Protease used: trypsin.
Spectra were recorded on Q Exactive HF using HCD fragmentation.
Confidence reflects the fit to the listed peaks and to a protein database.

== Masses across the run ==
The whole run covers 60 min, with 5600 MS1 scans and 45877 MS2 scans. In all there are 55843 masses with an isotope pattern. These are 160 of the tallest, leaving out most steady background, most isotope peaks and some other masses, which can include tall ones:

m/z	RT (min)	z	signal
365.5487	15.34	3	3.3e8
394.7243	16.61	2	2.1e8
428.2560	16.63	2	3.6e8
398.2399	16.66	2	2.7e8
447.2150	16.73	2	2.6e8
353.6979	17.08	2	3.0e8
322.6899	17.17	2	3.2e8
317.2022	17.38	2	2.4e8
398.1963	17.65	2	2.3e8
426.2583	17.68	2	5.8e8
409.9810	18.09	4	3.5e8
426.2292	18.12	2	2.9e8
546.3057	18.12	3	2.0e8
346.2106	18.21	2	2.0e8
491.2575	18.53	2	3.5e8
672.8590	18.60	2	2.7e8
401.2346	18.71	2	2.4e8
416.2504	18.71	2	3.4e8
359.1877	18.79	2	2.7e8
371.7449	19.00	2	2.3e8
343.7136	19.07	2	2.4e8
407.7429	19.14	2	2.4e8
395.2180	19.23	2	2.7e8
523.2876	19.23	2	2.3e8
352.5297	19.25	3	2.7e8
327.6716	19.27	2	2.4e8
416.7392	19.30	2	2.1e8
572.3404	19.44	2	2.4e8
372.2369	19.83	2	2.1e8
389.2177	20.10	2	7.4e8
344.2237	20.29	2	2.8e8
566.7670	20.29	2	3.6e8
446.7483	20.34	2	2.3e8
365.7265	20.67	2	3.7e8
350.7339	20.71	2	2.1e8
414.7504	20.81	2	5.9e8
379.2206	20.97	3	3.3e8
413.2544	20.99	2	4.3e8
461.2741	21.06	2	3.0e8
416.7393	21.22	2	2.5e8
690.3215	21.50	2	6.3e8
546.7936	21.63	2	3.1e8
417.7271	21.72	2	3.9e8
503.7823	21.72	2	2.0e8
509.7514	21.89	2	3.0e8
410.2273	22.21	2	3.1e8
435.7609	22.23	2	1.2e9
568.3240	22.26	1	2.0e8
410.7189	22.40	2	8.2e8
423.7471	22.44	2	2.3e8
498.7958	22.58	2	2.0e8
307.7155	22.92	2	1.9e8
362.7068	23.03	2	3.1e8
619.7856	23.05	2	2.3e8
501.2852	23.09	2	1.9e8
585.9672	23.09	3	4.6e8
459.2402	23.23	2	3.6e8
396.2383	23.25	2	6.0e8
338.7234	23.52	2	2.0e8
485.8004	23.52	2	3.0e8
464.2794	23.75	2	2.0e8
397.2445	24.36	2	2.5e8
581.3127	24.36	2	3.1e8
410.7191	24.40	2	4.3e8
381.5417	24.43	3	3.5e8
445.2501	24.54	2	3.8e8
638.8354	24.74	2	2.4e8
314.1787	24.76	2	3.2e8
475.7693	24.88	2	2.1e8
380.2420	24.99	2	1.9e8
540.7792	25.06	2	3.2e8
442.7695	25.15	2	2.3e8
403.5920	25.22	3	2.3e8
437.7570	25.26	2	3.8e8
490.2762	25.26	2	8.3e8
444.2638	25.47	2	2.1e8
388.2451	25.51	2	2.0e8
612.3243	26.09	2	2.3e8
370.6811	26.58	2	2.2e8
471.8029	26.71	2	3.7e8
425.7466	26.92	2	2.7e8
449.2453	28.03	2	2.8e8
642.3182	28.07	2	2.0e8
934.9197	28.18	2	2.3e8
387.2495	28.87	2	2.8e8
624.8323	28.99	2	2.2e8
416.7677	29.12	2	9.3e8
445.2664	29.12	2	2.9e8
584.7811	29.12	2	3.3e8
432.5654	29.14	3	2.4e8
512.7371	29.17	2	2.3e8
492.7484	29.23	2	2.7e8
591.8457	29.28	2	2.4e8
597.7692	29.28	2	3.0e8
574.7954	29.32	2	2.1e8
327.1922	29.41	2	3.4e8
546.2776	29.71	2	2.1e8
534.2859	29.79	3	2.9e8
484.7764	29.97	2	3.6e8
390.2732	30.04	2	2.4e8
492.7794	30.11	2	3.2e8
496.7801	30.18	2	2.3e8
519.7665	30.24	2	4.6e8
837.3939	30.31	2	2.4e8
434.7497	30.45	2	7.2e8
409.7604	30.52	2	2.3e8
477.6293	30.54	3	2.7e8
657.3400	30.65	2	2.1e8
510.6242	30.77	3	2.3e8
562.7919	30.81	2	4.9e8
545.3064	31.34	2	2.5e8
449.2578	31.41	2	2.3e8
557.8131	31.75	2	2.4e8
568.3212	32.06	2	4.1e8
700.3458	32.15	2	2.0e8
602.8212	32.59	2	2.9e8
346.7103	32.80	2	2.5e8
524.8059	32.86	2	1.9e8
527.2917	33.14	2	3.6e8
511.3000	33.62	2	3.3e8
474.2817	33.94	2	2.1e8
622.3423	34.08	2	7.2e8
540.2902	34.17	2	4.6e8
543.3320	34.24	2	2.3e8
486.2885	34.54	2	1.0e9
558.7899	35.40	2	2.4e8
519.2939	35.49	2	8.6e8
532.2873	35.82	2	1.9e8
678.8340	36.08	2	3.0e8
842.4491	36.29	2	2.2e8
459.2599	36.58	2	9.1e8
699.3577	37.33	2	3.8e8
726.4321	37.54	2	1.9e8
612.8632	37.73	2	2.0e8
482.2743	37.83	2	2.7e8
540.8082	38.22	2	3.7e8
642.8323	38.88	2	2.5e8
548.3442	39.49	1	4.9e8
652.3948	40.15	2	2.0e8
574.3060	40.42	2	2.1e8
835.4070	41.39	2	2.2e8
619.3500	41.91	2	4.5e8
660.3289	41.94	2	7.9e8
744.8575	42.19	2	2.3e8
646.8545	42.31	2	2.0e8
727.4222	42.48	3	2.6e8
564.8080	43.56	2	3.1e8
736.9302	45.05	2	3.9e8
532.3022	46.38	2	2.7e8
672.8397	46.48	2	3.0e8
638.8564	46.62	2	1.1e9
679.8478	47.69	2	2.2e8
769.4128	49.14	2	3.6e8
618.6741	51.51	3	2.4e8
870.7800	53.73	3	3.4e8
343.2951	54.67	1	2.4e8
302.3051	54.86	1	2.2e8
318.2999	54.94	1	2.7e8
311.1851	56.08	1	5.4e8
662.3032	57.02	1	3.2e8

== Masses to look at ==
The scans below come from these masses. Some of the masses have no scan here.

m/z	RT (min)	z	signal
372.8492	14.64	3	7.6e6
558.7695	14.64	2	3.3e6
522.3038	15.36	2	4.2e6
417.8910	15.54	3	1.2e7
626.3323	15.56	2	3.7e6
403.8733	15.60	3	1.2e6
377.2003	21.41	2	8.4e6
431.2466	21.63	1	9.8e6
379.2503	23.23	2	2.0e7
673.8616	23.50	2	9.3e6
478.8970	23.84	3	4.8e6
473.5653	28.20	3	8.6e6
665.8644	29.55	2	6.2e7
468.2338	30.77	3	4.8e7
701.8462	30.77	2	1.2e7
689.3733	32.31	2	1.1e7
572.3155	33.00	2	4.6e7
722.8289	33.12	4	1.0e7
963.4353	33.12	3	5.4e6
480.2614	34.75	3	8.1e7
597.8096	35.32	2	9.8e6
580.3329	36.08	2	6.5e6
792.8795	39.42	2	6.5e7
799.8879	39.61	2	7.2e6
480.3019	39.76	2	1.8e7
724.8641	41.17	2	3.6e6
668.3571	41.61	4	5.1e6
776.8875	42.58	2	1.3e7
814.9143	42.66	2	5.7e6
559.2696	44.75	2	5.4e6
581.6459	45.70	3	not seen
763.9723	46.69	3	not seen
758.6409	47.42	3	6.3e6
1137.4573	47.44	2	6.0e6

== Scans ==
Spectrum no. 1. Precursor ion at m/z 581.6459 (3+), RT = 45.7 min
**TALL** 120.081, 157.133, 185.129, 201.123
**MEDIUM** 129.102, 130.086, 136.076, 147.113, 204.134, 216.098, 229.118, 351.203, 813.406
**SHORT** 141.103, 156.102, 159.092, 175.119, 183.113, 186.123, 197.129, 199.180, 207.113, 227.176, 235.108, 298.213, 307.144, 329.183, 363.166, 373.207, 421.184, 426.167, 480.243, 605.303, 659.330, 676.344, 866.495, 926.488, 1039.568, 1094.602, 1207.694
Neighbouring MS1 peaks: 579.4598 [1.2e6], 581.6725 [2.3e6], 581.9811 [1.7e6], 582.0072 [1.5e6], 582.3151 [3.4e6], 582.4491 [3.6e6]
Annotated peaks:
147.113: y1
307.144: y2
421.184: y3
605.303: y5
676.344: y6
813.406: y7
926.488: y8
1039.568: y9
229.118: b2
129.102: y1-H2O
130.086: y1-NH3
201.123: a2
157.133: internal AL-CO
185.129: internal AL
199.180: internal LL-CO
207.113: internal FS-CO
216.098: internal SQ
227.176: internal LL
235.108: internal FS
329.183: internal SQL
363.166: internal FSQ
120.081: imm. F
Rank 1: DIFSQLLIHAALNC[Carbamidomethyl]K, 99%

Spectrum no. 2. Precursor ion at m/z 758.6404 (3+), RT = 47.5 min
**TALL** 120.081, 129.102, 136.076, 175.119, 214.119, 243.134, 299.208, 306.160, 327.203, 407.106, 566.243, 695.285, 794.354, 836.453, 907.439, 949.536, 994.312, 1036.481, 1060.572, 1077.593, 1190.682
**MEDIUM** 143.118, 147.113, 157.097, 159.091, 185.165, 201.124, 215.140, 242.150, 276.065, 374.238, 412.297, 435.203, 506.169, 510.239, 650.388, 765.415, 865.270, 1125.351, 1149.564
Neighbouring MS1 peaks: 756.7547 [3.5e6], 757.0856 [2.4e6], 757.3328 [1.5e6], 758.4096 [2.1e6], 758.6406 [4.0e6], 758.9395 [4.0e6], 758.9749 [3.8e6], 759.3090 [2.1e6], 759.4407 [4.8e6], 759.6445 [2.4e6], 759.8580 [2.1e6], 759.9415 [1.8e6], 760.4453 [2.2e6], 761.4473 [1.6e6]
Annotated peaks:
175.119: y1
306.160: y2
435.203: y3
566.243: y4
695.285: y5
794.354: y6
907.439: y7
1036.481: y8
1149.564: y9
276.065: b2
407.106: b3
506.169: b4
865.270: b7
994.312: b8
1125.351: b9
215.140: internal LE-CO
243.134: internal LE
Rank 1: C[Carbamidomethyl]DMVDDEEMLELVEMEMR, 99%
Probable second peptide in the scan: GVGLLQLADYLNIK (2+), giving y1 147.113, b2 157.097, b3 214.119, b4 327.203, y3 374.238, y5 650.388, y6 765.415, y7 836.453, y8 949.536, y9 1077.593, y10 1190.682

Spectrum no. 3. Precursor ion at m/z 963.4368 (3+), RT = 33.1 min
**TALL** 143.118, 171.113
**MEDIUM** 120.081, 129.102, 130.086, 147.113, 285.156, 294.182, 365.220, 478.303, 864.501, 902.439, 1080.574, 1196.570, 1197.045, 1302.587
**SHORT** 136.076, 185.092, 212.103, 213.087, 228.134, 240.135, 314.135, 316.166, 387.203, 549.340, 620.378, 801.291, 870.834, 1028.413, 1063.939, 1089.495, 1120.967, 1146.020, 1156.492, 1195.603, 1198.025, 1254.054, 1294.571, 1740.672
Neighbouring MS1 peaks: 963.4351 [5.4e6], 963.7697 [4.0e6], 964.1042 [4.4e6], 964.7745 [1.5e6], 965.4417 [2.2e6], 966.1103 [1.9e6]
Annotated peaks:
147.113: y1
294.182: y2
365.220: y3
478.303: y4
549.340: y5
620.378: y6
864.501: y8
1080.574: y10
1195.603: y11
902.439: y16++
1146.020: y20++
1254.054: y22++
1302.587: y23++
171.113: b2
285.156: b3
129.102: y1-H2O
130.086: y1-NH3
143.118: a2
185.092: internal PD-CO
212.103: internal NP
213.087: internal PD
228.134: internal IN
314.135: internal PDT
316.166: internal PFA
387.203: internal PFAA
120.081: imm. F
Rank 1: GINPDTNEEDHREADDSEPFAALAFK, 99%

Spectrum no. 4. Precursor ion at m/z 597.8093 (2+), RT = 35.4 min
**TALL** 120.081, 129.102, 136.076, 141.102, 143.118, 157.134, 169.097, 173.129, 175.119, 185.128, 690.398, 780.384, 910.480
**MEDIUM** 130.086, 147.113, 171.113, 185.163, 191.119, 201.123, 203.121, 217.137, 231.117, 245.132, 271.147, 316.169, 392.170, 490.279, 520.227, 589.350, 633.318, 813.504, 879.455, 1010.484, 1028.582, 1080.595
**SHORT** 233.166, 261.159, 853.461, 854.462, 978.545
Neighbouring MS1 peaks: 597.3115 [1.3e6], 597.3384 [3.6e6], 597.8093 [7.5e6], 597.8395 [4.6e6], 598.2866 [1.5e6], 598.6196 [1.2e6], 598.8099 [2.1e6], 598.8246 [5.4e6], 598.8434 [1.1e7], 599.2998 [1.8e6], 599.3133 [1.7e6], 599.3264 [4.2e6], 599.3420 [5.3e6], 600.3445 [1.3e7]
Annotated peaks:
175.119: y1
392.170: y3
520.227: y4
633.318: y5
780.384: y6
879.455: y7
1010.484: y8
185.128: b2
316.169: b3
157.134: a2
203.121: internal MV-CO
217.137: internal LM-CO
231.117: internal MV
233.166: internal FL-CO
245.132: internal LM
261.159: internal FL
120.081: imm. F
Rank 1: ALMVFLQGC[Carbamidomethyl]R, 99%

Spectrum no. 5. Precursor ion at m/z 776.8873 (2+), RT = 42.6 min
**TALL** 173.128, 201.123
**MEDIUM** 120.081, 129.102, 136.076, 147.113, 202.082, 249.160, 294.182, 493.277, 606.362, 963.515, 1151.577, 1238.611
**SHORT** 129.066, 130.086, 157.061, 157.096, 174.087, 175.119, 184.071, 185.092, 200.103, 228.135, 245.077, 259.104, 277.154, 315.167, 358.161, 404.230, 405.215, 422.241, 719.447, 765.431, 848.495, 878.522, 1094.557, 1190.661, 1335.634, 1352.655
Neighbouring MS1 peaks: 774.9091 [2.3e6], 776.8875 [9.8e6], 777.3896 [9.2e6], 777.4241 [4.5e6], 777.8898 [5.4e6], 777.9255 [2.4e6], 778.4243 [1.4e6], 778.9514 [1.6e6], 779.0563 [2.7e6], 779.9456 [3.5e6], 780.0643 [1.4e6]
Annotated peaks:
147.113: y1
294.182: y2
422.241: y3
493.277: y4
606.362: y5
719.447: y6
848.495: y7
963.515: y8
1094.557: y9
1151.577: y10
1238.611: y11
1352.655: y12
201.123: b2
315.167: b3
129.102: y1-H2O
130.086: y1-NH3
277.154: y2-NH3
404.230: y3-H2O
405.215: y3-NH3
1335.634: y12-NH3
173.128: a2
174.087: internal NS-CO
184.071: internal NS-H2O
200.103: internal AQ
202.082: internal NS
228.135: internal LN
245.077: internal DE
259.104: internal NSG
358.161: internal DEI
120.081: imm. F
Rank 1: SLNSGMDEILAQFK, 99%

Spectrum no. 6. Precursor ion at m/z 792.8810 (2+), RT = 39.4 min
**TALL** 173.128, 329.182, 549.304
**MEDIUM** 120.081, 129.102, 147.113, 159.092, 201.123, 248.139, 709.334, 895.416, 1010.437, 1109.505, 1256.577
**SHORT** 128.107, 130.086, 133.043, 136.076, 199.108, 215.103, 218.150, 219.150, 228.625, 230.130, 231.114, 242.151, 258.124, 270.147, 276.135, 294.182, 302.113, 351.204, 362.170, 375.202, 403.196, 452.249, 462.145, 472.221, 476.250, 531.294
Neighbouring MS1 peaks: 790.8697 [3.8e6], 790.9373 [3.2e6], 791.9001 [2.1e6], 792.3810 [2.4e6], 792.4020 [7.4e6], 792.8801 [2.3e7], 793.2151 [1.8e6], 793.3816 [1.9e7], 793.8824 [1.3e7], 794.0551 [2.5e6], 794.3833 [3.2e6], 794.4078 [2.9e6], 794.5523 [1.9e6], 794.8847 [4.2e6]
Annotated peaks:
147.113: y1
294.182: y2
351.204: y3
452.249: y4
549.304: y5
709.334: y6
895.416: y7
1010.437: y8
1109.505: y9
1256.577: y10
201.123: b2
329.182: b3
476.250: b4
129.102: y1-H2O
130.086: y1-NH3
531.294: y5-H2O
173.128: a2
199.108: internal PT
215.103: internal VD
242.151: internal IQ
248.139: internal QF-CO
276.135: internal QF
302.113: internal DW
362.170: internal FVD
375.202: internal QFV
403.196: internal PTGF
462.145: internal DWC[Carbamidomethyl]
120.081: imm. F
133.043: imm. C(cam)
159.092: imm. W
Rank 1: SIQFVDWC[Carbamidomethyl]PTGFK, 70%; or SLQFVDWC[Carbamidomethyl]PTGFK, 30%

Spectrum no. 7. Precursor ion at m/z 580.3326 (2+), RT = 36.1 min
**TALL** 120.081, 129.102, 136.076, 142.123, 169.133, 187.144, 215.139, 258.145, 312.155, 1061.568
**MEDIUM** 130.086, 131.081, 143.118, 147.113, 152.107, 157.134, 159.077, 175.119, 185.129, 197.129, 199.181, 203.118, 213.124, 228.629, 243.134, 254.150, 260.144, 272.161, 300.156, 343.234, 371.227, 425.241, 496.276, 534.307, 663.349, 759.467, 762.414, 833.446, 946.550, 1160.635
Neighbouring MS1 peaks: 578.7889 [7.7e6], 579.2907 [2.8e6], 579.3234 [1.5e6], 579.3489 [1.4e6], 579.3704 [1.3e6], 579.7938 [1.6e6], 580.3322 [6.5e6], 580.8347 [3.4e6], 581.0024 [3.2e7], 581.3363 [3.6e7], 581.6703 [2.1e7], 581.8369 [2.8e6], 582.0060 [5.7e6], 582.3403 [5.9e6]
Annotated peaks:
147.113: y1
759.467: y7
159.077: b2
272.161: b3
129.102: y1-H2O
130.086: y1-NH3
371.227: y7-H2O++
254.150: b3-H2O
131.081: a2
Rank 1: GTLETIADIVK, 75%; or none of these, 25%
Probable second peptide in the scan: ITGVIPVDLAVEQMKK (3+), giving b2 215.139, y4 534.307, y5 663.349, y6 762.414, y9 1061.568, y10 1160.635

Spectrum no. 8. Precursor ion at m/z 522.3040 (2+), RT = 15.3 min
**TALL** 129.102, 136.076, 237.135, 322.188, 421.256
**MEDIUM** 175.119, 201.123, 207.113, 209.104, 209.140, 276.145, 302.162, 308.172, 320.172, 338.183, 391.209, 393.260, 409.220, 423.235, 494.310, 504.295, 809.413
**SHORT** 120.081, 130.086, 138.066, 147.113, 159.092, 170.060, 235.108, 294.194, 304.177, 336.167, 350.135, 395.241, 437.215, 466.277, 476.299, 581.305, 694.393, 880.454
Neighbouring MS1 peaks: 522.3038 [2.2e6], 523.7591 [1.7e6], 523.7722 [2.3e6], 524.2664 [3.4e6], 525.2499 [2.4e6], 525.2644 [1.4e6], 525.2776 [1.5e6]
Annotated peaks: -
Rank 1: unassigned

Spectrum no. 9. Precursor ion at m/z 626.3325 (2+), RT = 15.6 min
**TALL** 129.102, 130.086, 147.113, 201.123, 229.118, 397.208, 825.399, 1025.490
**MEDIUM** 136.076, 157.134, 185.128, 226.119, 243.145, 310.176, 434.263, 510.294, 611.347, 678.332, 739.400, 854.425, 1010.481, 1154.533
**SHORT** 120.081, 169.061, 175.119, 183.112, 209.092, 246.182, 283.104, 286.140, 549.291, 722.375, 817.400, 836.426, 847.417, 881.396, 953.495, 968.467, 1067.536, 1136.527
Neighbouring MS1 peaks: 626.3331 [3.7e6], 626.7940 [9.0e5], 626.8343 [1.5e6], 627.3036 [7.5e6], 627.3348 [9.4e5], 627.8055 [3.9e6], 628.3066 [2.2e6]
Annotated peaks:
147.113: y1
246.182: y2
434.263: y4
549.291: y5
678.332: y6
825.399: y7
953.495: y8
1067.536: y9
185.128: b2
129.102: y1-H2O
130.086: y1-NH3
157.134: a2
120.081: imm. F
Rank 1: LANKFEDSTVK, 99%
Probable second peptide in the scan: VEGNDQTISYK (2+), giving b2 229.118, b3 286.140, y2 310.176, y3 397.208, y4 510.294, y6 739.400, y7 854.425, y8 968.467, y9 1025.490, y10 1154.533

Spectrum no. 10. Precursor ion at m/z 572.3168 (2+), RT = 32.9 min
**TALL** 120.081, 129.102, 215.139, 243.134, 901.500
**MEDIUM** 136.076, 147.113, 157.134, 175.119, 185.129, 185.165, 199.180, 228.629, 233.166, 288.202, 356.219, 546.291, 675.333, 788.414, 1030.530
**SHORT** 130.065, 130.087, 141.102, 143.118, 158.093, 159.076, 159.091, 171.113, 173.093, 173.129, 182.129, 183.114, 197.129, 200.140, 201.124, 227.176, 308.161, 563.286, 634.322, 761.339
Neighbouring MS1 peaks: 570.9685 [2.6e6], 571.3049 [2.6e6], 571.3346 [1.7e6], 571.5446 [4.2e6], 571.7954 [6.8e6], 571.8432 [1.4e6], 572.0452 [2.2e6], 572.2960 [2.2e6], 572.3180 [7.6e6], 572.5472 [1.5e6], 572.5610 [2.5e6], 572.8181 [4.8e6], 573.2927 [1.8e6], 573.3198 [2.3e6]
Annotated peaks:
175.119: y1
288.202: y2
546.291: y4
675.333: y5
788.414: y6
901.500: y7
1030.530: y8
243.134: b2
356.219: b3
158.093: y1-NH3
215.139: a2
199.180: internal LL-CO
227.176: internal LL
Rank 1: IELLEEELR, 99%

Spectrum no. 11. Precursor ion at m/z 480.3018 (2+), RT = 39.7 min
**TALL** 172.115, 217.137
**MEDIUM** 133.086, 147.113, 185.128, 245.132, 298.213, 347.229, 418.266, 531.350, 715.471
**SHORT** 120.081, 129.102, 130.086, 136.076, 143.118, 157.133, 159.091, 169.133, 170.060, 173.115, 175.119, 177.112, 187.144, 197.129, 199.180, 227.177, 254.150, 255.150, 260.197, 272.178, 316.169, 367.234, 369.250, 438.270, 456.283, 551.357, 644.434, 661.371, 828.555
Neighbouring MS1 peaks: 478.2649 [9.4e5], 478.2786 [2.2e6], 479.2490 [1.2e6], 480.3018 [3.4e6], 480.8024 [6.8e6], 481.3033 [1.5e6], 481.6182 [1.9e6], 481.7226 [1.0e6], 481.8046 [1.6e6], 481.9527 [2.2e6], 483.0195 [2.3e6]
Annotated peaks:
147.113: y1
260.197: y2
347.229: y3
418.266: y4
531.350: y5
644.434: y6
715.471: y7
828.555: y8
245.132: b2
316.169: b3
129.102: y1-H2O
130.086: y1-NH3
217.137: a2
157.133: internal LA-CO
185.128: internal LA
199.180: internal LL-CO
227.177: internal LL
298.213: internal LAL
369.250: internal ALLA
Rank 1: MLALLASLK, 99%

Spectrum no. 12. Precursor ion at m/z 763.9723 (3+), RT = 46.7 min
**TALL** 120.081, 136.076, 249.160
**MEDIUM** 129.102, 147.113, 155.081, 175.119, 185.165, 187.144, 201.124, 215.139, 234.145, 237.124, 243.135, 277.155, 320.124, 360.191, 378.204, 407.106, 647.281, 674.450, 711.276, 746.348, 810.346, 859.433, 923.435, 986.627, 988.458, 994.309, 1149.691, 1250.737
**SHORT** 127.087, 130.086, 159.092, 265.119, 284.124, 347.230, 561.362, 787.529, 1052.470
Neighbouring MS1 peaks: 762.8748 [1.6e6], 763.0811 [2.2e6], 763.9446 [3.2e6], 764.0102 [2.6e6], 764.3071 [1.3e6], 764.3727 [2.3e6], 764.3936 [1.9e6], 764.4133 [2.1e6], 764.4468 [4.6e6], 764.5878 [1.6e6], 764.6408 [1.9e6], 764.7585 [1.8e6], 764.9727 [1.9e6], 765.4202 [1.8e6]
Compared with scan 2, this peptide measures about 16.00 Da heavier. Shared peaks include scan 2's b3, b8 and y1. Shifted by that mass: scan 2's y5 to 711.276, y6 to 810.346, y7 to 923.435, y8 to 1052.470.
Annotated peaks:
175.119: y1
711.276: y5
810.346: y6
923.435: y7
1052.470: y8
407.106: b3
994.309: b8
647.281: y5-CH4SO
746.348: y6-CH4SO
859.433: y7-CH4SO
Rank 1: C[Carbamidomethyl]DMVDDEEMLELVEM[Oxidation]EMR, 60%; or C[Carbamidomethyl]DMVDDEEMLELVEMEM[Oxidation]R, 30%

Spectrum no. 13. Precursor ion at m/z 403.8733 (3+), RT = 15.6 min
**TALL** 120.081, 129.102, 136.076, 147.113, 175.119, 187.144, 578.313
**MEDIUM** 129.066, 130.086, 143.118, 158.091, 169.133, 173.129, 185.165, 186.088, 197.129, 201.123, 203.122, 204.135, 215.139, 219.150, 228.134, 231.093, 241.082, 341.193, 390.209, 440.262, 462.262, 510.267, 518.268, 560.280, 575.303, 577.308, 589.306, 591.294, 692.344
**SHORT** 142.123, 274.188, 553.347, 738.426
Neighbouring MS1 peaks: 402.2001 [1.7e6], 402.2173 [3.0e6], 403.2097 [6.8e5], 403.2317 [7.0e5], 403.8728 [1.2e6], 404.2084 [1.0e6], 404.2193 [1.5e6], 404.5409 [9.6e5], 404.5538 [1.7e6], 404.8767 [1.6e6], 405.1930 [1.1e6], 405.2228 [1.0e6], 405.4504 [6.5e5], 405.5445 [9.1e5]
Annotated peaks:
175.119: y1
390.209: y3
518.268: y5
589.306: y6
692.344: b6
158.091: y1-NH3
228.134: internal VAG
120.081: imm. F
Rank 1: MDKFVAGATNR, 90%

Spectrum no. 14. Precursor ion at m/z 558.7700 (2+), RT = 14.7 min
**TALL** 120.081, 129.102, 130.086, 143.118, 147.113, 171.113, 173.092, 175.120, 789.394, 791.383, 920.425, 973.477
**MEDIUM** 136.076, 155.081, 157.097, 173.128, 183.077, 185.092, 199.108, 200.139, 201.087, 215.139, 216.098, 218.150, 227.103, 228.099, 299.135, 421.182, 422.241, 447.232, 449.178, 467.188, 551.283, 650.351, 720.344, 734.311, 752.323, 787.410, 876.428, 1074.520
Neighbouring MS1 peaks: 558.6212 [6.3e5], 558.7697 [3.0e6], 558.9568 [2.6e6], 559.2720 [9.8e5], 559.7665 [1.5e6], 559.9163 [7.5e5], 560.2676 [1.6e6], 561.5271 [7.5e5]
Annotated peaks:
147.113: y1
218.150: y2
422.241: y4
551.283: y5
650.351: y6
787.410: y7
201.087: b2
467.188: b4
752.323: b7
129.102: y1-H2O
130.086: y1-NH3
200.139: y2-H2O
183.077: b2-H2O
449.178: b4-H2O
734.311: b7-H2O
173.092: a2
120.081: imm. F
Rank 1: EAEHVEGFAK, 99%

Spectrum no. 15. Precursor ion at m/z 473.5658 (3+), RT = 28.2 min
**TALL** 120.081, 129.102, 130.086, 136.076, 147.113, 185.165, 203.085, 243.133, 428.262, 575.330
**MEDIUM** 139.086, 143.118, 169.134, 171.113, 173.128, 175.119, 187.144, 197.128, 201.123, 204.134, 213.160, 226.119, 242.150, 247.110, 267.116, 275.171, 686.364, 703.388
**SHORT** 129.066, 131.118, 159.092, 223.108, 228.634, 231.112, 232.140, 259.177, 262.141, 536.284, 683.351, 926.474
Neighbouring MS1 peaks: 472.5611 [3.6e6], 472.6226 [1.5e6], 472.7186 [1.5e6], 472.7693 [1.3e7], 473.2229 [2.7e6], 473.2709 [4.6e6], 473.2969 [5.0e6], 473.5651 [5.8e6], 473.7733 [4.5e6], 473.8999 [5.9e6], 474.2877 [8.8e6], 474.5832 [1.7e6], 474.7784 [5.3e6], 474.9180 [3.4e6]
Annotated peaks:
147.113: y1
204.134: y2
275.171: y3
536.284: y5
683.351: y6
926.474: y8
129.102: y1-H2O
130.086: y1-NH3
120.081: imm. F
Rank 1: MM[Oxidation]TIDKFNFAGK, 55%; or M[Oxidation]MTIDKFNFAGK, 45%

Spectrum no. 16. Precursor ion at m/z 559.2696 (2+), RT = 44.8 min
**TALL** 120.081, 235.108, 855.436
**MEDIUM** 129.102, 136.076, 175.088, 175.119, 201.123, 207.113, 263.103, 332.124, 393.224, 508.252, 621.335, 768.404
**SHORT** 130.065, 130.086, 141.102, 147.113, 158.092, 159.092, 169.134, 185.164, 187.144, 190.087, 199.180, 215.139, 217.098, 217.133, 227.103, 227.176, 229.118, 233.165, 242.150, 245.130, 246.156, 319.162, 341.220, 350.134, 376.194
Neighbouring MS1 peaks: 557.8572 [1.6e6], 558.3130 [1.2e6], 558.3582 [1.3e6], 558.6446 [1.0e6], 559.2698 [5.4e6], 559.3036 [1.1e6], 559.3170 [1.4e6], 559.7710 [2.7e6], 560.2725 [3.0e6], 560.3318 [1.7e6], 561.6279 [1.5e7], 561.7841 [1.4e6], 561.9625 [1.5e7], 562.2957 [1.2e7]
Annotated peaks:
175.119: y1
246.156: y2
393.224: y3
508.252: y4
621.335: y5
768.404: y6
855.436: y7
263.103: b2
350.134: b3
158.092: y1-NH3
376.194: y3-NH3
332.124: b3-H2O
235.108: a2
201.123: internal LD-CO
229.118: internal LD
120.081: imm. F
Rank 1: DFSFLDFAR, 99%

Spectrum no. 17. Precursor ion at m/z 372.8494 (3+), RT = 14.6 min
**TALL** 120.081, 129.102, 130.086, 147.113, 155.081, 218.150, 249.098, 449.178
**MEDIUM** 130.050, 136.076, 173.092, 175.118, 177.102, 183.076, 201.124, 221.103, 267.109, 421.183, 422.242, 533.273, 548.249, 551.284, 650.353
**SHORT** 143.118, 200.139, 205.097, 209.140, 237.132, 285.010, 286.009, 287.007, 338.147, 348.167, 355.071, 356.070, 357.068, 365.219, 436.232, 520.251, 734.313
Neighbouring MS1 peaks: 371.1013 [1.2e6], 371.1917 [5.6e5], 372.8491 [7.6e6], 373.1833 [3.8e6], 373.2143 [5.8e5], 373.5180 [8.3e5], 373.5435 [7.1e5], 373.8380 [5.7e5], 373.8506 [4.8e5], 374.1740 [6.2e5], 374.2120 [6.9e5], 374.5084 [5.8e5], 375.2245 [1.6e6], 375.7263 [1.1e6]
Same neutral mass as scan 14, at another charge and at about the same time. Recurring here: scan 14's y1, y2, y4, y5 and y6.
Annotated peaks:
147.113: y1
218.150: y2
365.219: y3
422.242: y4
551.284: y5
650.353: y6
129.102: y1-H2O
130.086: y1-NH3
200.139: y2-H2O
201.124: y2-NH3
533.273: y5-H2O
183.076: b2-H2O
449.178: b4-H2O
548.249: b5-H2O
734.313: b7-H2O
173.092: a2
177.102: internal GF-CO
205.097: internal GF
249.098: internal EH-H2O
267.109: internal EH
338.147: internal AEH
120.081: imm. F
Rank 1: EAEHVEGFAK, 99%

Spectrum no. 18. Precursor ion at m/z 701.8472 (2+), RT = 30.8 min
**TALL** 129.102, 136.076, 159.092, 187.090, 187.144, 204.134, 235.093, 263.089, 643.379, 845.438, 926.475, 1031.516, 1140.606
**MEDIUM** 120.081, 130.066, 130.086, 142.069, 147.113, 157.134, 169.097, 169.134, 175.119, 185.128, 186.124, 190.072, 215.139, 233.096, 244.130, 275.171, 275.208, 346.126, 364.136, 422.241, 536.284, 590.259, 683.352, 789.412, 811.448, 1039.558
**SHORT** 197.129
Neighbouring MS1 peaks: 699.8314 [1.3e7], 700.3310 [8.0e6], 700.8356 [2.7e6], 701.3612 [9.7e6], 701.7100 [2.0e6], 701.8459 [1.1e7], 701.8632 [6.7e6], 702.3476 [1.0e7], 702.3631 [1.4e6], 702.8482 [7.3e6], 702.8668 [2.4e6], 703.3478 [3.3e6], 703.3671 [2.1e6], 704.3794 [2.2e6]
Annotated peaks:
147.113: y1
204.134: y2
275.171: y3
422.241: y4
536.284: y5
683.352: y6
811.448: y7
926.475: y8
1039.558: y9
1140.606: y10
263.089: b2
364.136: b3
129.102: y1-H2O
130.086: y1-NH3
186.124: y2-H2O
346.126: b3-H2O
235.093: a2
187.144: internal TI-CO
197.129: internal TI-H2O
215.139: internal TI
233.096: internal MT
244.130: internal DK
120.081: imm. F
Rank 1: MMTIDKFNFAGK, 99%

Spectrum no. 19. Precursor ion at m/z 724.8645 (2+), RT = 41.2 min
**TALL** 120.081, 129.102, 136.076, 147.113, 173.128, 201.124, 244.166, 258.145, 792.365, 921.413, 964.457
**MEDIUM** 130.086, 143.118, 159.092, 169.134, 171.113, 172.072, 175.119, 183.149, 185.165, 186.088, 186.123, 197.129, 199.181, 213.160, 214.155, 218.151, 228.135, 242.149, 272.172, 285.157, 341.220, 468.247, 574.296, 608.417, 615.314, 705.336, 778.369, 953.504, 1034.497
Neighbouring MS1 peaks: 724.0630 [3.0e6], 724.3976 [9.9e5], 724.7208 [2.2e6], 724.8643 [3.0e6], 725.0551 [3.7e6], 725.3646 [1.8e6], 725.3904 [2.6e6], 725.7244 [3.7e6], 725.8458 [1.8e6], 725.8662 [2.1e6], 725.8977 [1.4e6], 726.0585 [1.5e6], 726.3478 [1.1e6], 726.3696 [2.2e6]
Annotated peaks:
147.113: y1
218.151: y2
468.247: y4
615.314: y5
964.457: y7
201.124: b2
129.102: y1-H2O
130.086: y1-NH3
173.128: a2
143.118: internal GL-CO
171.113: internal GL
172.072: internal NG
228.135: internal LN
285.157: internal LNG
120.081: imm. F
136.076: imm. Y
159.092: imm. W
Rank 1: SLNGLWYFSYAK, 99%

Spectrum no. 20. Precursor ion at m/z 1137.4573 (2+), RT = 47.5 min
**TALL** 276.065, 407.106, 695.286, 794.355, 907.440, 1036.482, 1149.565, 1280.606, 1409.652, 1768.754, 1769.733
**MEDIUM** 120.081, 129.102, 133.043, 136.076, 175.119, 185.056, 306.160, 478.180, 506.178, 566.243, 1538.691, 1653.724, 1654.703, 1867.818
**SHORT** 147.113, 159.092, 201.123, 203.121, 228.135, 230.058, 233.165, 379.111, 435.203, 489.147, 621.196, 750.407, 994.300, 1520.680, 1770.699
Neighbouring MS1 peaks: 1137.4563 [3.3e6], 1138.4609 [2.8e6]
The same neutral mass as scan 2, in a different charge state and at about the same time. Recurring here: scan 2's y2, y3, y4, y5, y6, y7, y8 and y9.
Annotated peaks:
175.119: y1
306.160: y2
435.203: y3
566.243: y4
695.286: y5
794.355: y6
907.440: y7
1036.482: y8
1149.565: y9
1280.606: y10
1409.652: y11
1538.691: y12
1653.724: y13
1768.754: y14
1867.818: y15
276.065: b2
407.106: b3
506.178: b4
621.196: b5
1520.680: y12-H2O
133.043: a1
379.111: a3
478.180: a4
489.147: internal DDEE
Rank 1: C[Carbamidomethyl]DMVDDEEMLELVEMEMR, 99%

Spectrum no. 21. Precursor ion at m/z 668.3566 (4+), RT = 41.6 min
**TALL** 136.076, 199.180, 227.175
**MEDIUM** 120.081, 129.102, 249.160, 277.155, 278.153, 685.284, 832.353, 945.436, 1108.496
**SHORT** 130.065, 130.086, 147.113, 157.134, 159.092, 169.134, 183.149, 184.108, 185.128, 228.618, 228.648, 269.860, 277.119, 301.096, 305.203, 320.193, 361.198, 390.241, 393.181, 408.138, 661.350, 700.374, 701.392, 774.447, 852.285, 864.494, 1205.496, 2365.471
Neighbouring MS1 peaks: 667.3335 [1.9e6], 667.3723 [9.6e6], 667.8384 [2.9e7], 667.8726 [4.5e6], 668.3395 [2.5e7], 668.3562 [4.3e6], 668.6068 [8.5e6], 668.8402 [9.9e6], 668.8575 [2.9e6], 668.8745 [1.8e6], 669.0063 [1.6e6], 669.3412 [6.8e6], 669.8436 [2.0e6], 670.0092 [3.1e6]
Annotated peaks: -
Rank 1: not identified
Some peaks fit a peptide that may have been co-isolated: ILYLFYEDMK (2+), giving y1 147.113, b2 227.175, y2 278.153, b3 390.241, y3 393.181, y5 685.284, y6 832.353, y7 945.436, y8 1108.496

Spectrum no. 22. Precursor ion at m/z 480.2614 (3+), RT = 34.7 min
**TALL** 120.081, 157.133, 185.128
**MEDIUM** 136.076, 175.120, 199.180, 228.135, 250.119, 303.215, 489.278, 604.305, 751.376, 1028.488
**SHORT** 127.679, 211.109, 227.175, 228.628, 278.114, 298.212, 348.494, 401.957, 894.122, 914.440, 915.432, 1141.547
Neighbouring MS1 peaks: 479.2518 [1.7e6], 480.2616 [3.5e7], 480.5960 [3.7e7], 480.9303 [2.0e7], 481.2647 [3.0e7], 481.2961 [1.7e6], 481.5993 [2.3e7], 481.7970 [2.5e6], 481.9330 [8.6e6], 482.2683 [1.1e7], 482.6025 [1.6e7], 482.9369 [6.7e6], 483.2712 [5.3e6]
Annotated peaks:
175.120: y1
303.215: y2
489.278: y4
604.305: y5
751.376: y6
914.440: y7
1028.488: y8
185.128: b2
298.212: b3
157.133: a2
199.180: internal LL-CO
227.175: internal LL
228.135: internal LN
250.119: internal NY-CO
278.114: internal NY
120.081: imm. F
136.076: imm. Y
Rank 1: IALLNYFDGEKR, 99%

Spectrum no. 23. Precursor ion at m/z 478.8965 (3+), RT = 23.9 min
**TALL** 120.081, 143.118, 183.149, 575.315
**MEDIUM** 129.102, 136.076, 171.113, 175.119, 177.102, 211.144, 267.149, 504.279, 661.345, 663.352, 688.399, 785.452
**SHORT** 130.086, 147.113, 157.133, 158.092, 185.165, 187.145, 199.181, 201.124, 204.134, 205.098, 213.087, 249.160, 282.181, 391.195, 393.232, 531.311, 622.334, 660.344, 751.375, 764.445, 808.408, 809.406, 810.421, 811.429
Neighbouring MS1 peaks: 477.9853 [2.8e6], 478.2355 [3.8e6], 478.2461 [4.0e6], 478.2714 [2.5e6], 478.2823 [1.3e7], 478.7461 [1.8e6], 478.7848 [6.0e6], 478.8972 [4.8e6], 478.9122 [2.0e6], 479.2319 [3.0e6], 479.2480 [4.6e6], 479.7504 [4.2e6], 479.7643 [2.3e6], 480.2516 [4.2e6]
Annotated peaks:
147.113: y1
204.134: y2
129.102: y1-H2O
130.086: y1-NH3
391.195: internal DKF
504.279: internal IDKF
120.081: imm. F
Rank 1: M[Oxidation]M[Oxidation]TIDKFNFAGK, 60%; or none of these, 40%

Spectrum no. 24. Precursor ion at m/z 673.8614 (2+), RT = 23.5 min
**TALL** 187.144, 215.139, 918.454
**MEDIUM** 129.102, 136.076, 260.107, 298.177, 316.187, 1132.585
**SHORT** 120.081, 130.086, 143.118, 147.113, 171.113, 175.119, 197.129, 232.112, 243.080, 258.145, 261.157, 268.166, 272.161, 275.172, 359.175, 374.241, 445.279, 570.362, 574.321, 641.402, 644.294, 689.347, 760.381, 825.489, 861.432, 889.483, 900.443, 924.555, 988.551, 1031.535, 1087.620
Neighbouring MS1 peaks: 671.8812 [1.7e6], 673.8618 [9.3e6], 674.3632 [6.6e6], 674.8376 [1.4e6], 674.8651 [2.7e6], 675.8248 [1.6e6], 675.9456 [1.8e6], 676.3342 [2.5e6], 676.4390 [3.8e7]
Annotated peaks:
147.113: y1
261.157: y2
374.241: y3
570.362: y5
641.402: y6
889.483: y8
988.551: y9
1087.620: y10
260.107: b2
359.175: b3
129.102: y1-H2O
130.086: y1-NH3
825.489: y8-CH4SO
924.555: y9-CH4SO
232.112: a2
268.166: internal APV
Rank 1: VC[Carbamidomethyl]VVTM[Oxidation]APVINK, 99%

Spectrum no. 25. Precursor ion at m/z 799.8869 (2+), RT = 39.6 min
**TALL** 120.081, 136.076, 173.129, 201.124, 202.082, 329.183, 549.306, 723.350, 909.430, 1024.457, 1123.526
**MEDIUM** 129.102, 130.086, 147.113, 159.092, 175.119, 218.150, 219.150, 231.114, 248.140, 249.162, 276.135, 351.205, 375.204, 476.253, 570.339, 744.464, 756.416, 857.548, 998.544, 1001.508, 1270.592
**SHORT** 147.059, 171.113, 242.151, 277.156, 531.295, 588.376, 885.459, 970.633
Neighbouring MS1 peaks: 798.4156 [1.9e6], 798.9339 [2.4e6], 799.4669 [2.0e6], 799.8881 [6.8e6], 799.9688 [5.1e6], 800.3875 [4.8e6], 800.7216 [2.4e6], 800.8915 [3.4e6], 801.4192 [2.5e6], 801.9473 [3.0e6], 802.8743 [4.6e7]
Annotated peaks:
147.113: y1
351.205: y3
549.306: y5
723.350: y6
909.430: y7
1024.457: y8
1123.526: y9
1270.592: y10
201.124: b2
329.183: b3
476.253: b4
129.102: y1-H2O
130.086: y1-NH3
277.156: y2-NH3
531.295: y5-H2O
173.129: a2
242.151: internal IQ
248.140: internal QF-CO
276.135: internal QF
375.204: internal QFV
120.081: imm. F
159.092: imm. W
Rank 1: SIQFVDWC[Propionamide]PTGFK, 65%; or SLQFVDWC[Propionamide]PTGFK, 25%

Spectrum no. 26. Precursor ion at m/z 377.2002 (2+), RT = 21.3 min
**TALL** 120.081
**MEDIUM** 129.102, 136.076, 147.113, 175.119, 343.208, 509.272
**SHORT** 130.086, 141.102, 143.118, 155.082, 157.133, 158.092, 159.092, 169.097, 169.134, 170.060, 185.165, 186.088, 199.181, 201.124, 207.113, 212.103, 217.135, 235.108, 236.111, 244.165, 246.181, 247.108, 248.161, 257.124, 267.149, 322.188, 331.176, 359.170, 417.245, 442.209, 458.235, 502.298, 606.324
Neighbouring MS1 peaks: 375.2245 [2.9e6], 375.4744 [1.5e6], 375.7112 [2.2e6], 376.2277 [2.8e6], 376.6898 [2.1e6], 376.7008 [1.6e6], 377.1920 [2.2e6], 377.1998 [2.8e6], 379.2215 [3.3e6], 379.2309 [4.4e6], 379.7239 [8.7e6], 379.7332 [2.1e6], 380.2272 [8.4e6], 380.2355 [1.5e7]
Annotated peaks:
147.113: y1
248.161: y2
509.272: y5
606.324: y6
359.170: b4
129.102: y1-H2O
130.086: y1-NH3
217.135: a2
331.176: a4
155.082: internal PG
212.103: internal PGG
120.081: imm. F
Rank 1: FPGGFTK, 80%; or none of these, 20%

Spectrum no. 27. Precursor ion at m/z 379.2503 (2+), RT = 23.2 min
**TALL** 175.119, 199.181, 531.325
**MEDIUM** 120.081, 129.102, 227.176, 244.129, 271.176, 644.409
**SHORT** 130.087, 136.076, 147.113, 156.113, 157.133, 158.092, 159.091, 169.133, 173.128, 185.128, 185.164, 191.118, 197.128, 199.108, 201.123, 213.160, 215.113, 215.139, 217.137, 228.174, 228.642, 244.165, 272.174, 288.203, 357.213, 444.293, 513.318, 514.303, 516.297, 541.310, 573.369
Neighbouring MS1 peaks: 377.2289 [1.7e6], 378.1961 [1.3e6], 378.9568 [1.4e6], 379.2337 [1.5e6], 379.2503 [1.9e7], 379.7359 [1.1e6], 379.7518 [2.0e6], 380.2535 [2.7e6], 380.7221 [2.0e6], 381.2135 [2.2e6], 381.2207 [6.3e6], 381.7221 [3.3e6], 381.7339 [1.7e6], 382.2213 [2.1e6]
Annotated peaks:
175.119: y1
288.203: y2
444.293: y4
531.325: y5
644.409: y6
227.176: b2
158.092: y1-NH3
271.176: y2-NH3
513.318: y5-H2O
514.303: y5-NH3
199.181: a2
173.128: internal IS-CO
185.164: internal VL-CO
201.123: internal IS
213.160: internal VL
244.129: internal SGV
357.213: internal ISGV
Rank 1: LISGVLR, 95%

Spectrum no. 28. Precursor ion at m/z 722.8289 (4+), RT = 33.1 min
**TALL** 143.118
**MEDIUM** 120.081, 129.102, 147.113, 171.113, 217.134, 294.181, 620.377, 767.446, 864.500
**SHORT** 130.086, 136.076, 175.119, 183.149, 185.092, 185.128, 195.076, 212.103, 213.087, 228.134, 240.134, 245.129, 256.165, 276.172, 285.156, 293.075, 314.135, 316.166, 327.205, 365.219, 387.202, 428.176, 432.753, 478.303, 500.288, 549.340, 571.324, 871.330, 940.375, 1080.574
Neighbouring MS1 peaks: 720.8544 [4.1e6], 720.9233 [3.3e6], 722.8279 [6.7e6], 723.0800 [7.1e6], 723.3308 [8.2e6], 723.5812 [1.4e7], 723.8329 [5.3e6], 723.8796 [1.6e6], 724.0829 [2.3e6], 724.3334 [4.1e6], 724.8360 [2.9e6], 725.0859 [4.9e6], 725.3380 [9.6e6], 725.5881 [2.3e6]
The same neutral mass as scan 3, at another charge and at about the same time. Shared peaks include that scan's y1, y2, y3, y4, y5, y6, y8 and y10.
Annotated peaks:
147.113: y1
294.181: y2
365.219: y3
478.303: y4
549.340: y5
620.377: y6
767.446: y7
864.500: y8
432.753: y8++
1080.574: y10
171.113: b2
285.156: b3
129.102: y1-H2O
130.086: y1-NH3
276.172: y2-H2O
143.118: a2
185.092: internal PD-CO
185.128: internal AL
212.103: internal NP
213.087: internal PD
217.134: internal PF-CO
228.134: internal IN
245.129: internal PF
256.165: internal AAL
314.135: internal PDT
316.166: internal PFA
327.205: internal AALA
387.202: internal PFAA
428.176: internal NPDT
500.288: internal PFAAL
571.324: internal PFAALA
120.081: imm. F
Rank 1: GINPDTNEEDHREADDSEPFAALAFK, 90%

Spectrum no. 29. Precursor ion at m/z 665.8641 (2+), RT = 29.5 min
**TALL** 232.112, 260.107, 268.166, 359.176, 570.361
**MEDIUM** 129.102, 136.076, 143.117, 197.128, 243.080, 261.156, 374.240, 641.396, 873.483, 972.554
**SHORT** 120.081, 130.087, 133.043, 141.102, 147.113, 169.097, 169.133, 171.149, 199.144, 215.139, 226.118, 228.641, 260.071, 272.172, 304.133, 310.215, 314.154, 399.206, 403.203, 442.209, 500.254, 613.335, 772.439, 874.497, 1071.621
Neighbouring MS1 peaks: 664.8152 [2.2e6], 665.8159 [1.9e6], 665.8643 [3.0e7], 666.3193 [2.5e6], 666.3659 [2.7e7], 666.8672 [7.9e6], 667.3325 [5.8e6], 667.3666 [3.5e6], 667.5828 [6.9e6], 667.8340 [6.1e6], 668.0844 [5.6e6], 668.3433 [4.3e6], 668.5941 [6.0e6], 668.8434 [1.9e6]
Compared with scan 24, this peptide measures about 15.99 Da lighter. Recurring here: that scan's b2, b3, y1, y2, y3, y5 and y6. Shifted by that mass: that scan's y8 to 873.483, y9 to 972.554, y10 to 1071.621.
Annotated peaks:
147.113: y1
261.156: y2
374.240: y3
570.361: y5
641.396: y6
772.439: y7
873.483: y8
972.554: y9
1071.621: y10
260.107: b2
359.176: b3
129.102: y1-H2O
130.087: y1-NH3
232.112: a2
141.102: internal AP-CO
169.097: internal AP
169.133: internal PV-CO
171.149: internal VV-CO
197.128: internal PV
199.144: internal VV
268.166: internal APV
304.133: internal TMA
310.215: internal PVI
399.206: internal MAPV
403.203: internal VTMA
133.043: imm. C(cam)
Rank 1: VC[Carbamidomethyl]VVTMAPVINK, 99%

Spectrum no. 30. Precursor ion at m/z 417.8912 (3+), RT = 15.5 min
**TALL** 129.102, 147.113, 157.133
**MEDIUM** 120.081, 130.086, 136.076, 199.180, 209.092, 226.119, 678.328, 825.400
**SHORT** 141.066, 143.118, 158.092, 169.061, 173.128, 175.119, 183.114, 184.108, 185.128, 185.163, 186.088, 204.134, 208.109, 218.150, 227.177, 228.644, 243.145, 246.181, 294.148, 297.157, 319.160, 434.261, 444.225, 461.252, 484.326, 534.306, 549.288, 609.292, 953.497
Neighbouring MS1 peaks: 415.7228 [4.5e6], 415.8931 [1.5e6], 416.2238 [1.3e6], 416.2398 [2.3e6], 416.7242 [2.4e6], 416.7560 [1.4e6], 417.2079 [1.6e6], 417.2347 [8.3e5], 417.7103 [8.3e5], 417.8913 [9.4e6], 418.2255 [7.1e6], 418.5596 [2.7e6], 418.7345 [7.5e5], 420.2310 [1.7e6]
The same neutral mass as scan 9, at another charge and at about the same time. Shared peaks include scan 9's b2, y1, y2, y4, y5, y6, y7 and y8.
Annotated peaks:
147.113: y1
246.181: y2
434.261: y4
549.288: y5
678.328: y6
825.400: y7
953.497: y8
185.128: b2
129.102: y1-H2O
130.086: y1-NH3
157.133: a2
158.092: internal AN-CO
186.088: internal AN
243.145: internal NK
461.252: internal ANKF
120.081: imm. F
Rank 1: LANKFEDSTVK, 99%

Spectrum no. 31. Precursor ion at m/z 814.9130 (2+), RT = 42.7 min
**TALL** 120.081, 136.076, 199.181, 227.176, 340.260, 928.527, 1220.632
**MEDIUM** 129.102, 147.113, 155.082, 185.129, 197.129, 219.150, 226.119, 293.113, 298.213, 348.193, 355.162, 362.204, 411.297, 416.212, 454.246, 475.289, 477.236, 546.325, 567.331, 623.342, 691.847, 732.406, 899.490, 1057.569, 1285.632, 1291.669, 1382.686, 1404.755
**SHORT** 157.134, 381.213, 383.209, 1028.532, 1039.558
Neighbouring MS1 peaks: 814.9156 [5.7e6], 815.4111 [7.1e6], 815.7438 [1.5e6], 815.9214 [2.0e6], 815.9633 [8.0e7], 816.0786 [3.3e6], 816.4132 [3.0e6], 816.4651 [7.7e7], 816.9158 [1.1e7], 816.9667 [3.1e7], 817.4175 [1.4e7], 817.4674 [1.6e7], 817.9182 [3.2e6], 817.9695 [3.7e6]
Annotated peaks:
147.113: y1
381.213: y3
623.342: y5
899.490: y7
1028.532: y8
1285.632: y11
1382.686: y12
691.847: y12++
129.102: y1-H2O
383.209: b4-H2O
454.246: b5-H2O
219.150: a2
226.119: internal PGA
355.162: internal PGAE
477.236: internal IESF
120.081: imm. F
136.076: imm. Y
Rank 1: FVPGAEEYIIESFK, 65%; or FVPGAEEYILESFK, 30%

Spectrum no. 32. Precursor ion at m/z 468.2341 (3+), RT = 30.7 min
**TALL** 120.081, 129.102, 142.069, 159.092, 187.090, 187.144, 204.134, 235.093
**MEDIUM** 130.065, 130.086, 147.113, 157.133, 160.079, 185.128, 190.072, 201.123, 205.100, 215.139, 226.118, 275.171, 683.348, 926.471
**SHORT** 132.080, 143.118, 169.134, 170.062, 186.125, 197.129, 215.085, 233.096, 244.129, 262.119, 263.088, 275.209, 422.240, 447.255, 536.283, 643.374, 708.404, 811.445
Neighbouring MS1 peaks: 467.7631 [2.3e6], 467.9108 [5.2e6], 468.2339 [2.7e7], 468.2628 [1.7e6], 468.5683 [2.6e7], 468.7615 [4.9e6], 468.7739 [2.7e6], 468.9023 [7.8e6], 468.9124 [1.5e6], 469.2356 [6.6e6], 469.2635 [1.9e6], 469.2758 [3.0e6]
Same neutral mass as scan 18, in a different charge state and at about the same time. The peaks in common include that scan's y1, y2, y3, y4, y5, y6, y7 and y8.
Annotated peaks:
147.113: y1
204.134: y2
275.171: y3
422.240: y4
536.283: y5
683.348: y6
811.445: y7
926.471: y8
263.088: b2
129.102: y1-H2O
130.086: y1-NH3
186.125: y2-H2O
235.093: a2
120.081: imm. F
Rank 1: MMTIDKFNFAGK, 99%

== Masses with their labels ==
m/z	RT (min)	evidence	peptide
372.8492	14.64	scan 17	EAEHVEGFAK
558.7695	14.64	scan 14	EAEHVEGFAK
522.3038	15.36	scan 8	unknown
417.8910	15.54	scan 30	LANKFEDSTVK
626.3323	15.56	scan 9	LANKFEDSTVK
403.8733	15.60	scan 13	MDKFVAGATNR
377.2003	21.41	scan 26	FPGGFTK (uncertain)
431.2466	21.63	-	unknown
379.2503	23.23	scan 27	LISGVLR
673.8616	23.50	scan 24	VC[Carbamidomethyl]VVTM[Oxidation]APVINK
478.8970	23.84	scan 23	M[Oxidation]M[Oxidation]TIDKFNFAGK (uncertain)
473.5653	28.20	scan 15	MM[Oxidation]TIDKFNFAGK (site uncertain)
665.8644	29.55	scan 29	VC[Carbamidomethyl]VVTMAPVINK
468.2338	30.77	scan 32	MMTIDKFNFAGK
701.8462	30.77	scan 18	MMTIDKFNFAGK
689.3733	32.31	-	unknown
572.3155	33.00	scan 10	IELLEEELR
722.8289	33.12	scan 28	GINPDTNEEDHREADDSEPFAALAFK
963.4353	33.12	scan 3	GINPDTNEEDHREADDSEPFAALAFK
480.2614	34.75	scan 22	IALLNYFDGEKR
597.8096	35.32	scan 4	ALMVFLQGC[Carbamidomethyl]R
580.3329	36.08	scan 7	GTLETIADIVK (uncertain)
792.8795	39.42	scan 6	SIQFVDWC[Carbamidomethyl]PTGFK (I or L uncertain)
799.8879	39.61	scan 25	SIQFVDWC[Propionamide]PTGFK (I or L uncertain)
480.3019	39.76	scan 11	MLALLASLK
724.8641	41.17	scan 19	SLNGLWYFSYAK
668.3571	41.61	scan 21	unknown
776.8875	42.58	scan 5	SLNSGMDEILAQFK
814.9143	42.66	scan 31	FVPGAEEYIIESFK (I or L uncertain)
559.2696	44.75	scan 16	DFSFLDFAR
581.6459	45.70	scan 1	DIFSQLLIHAALNC[Carbamidomethyl]K
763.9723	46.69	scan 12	C[Carbamidomethyl]DMVDDEEMLELVEM[Oxidation]EMR (site uncertain)
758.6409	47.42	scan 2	C[Carbamidomethyl]DMVDDEEMLELVEMEMR
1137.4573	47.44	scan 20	C[Carbamidomethyl]DMVDDEEMLELVEMEMR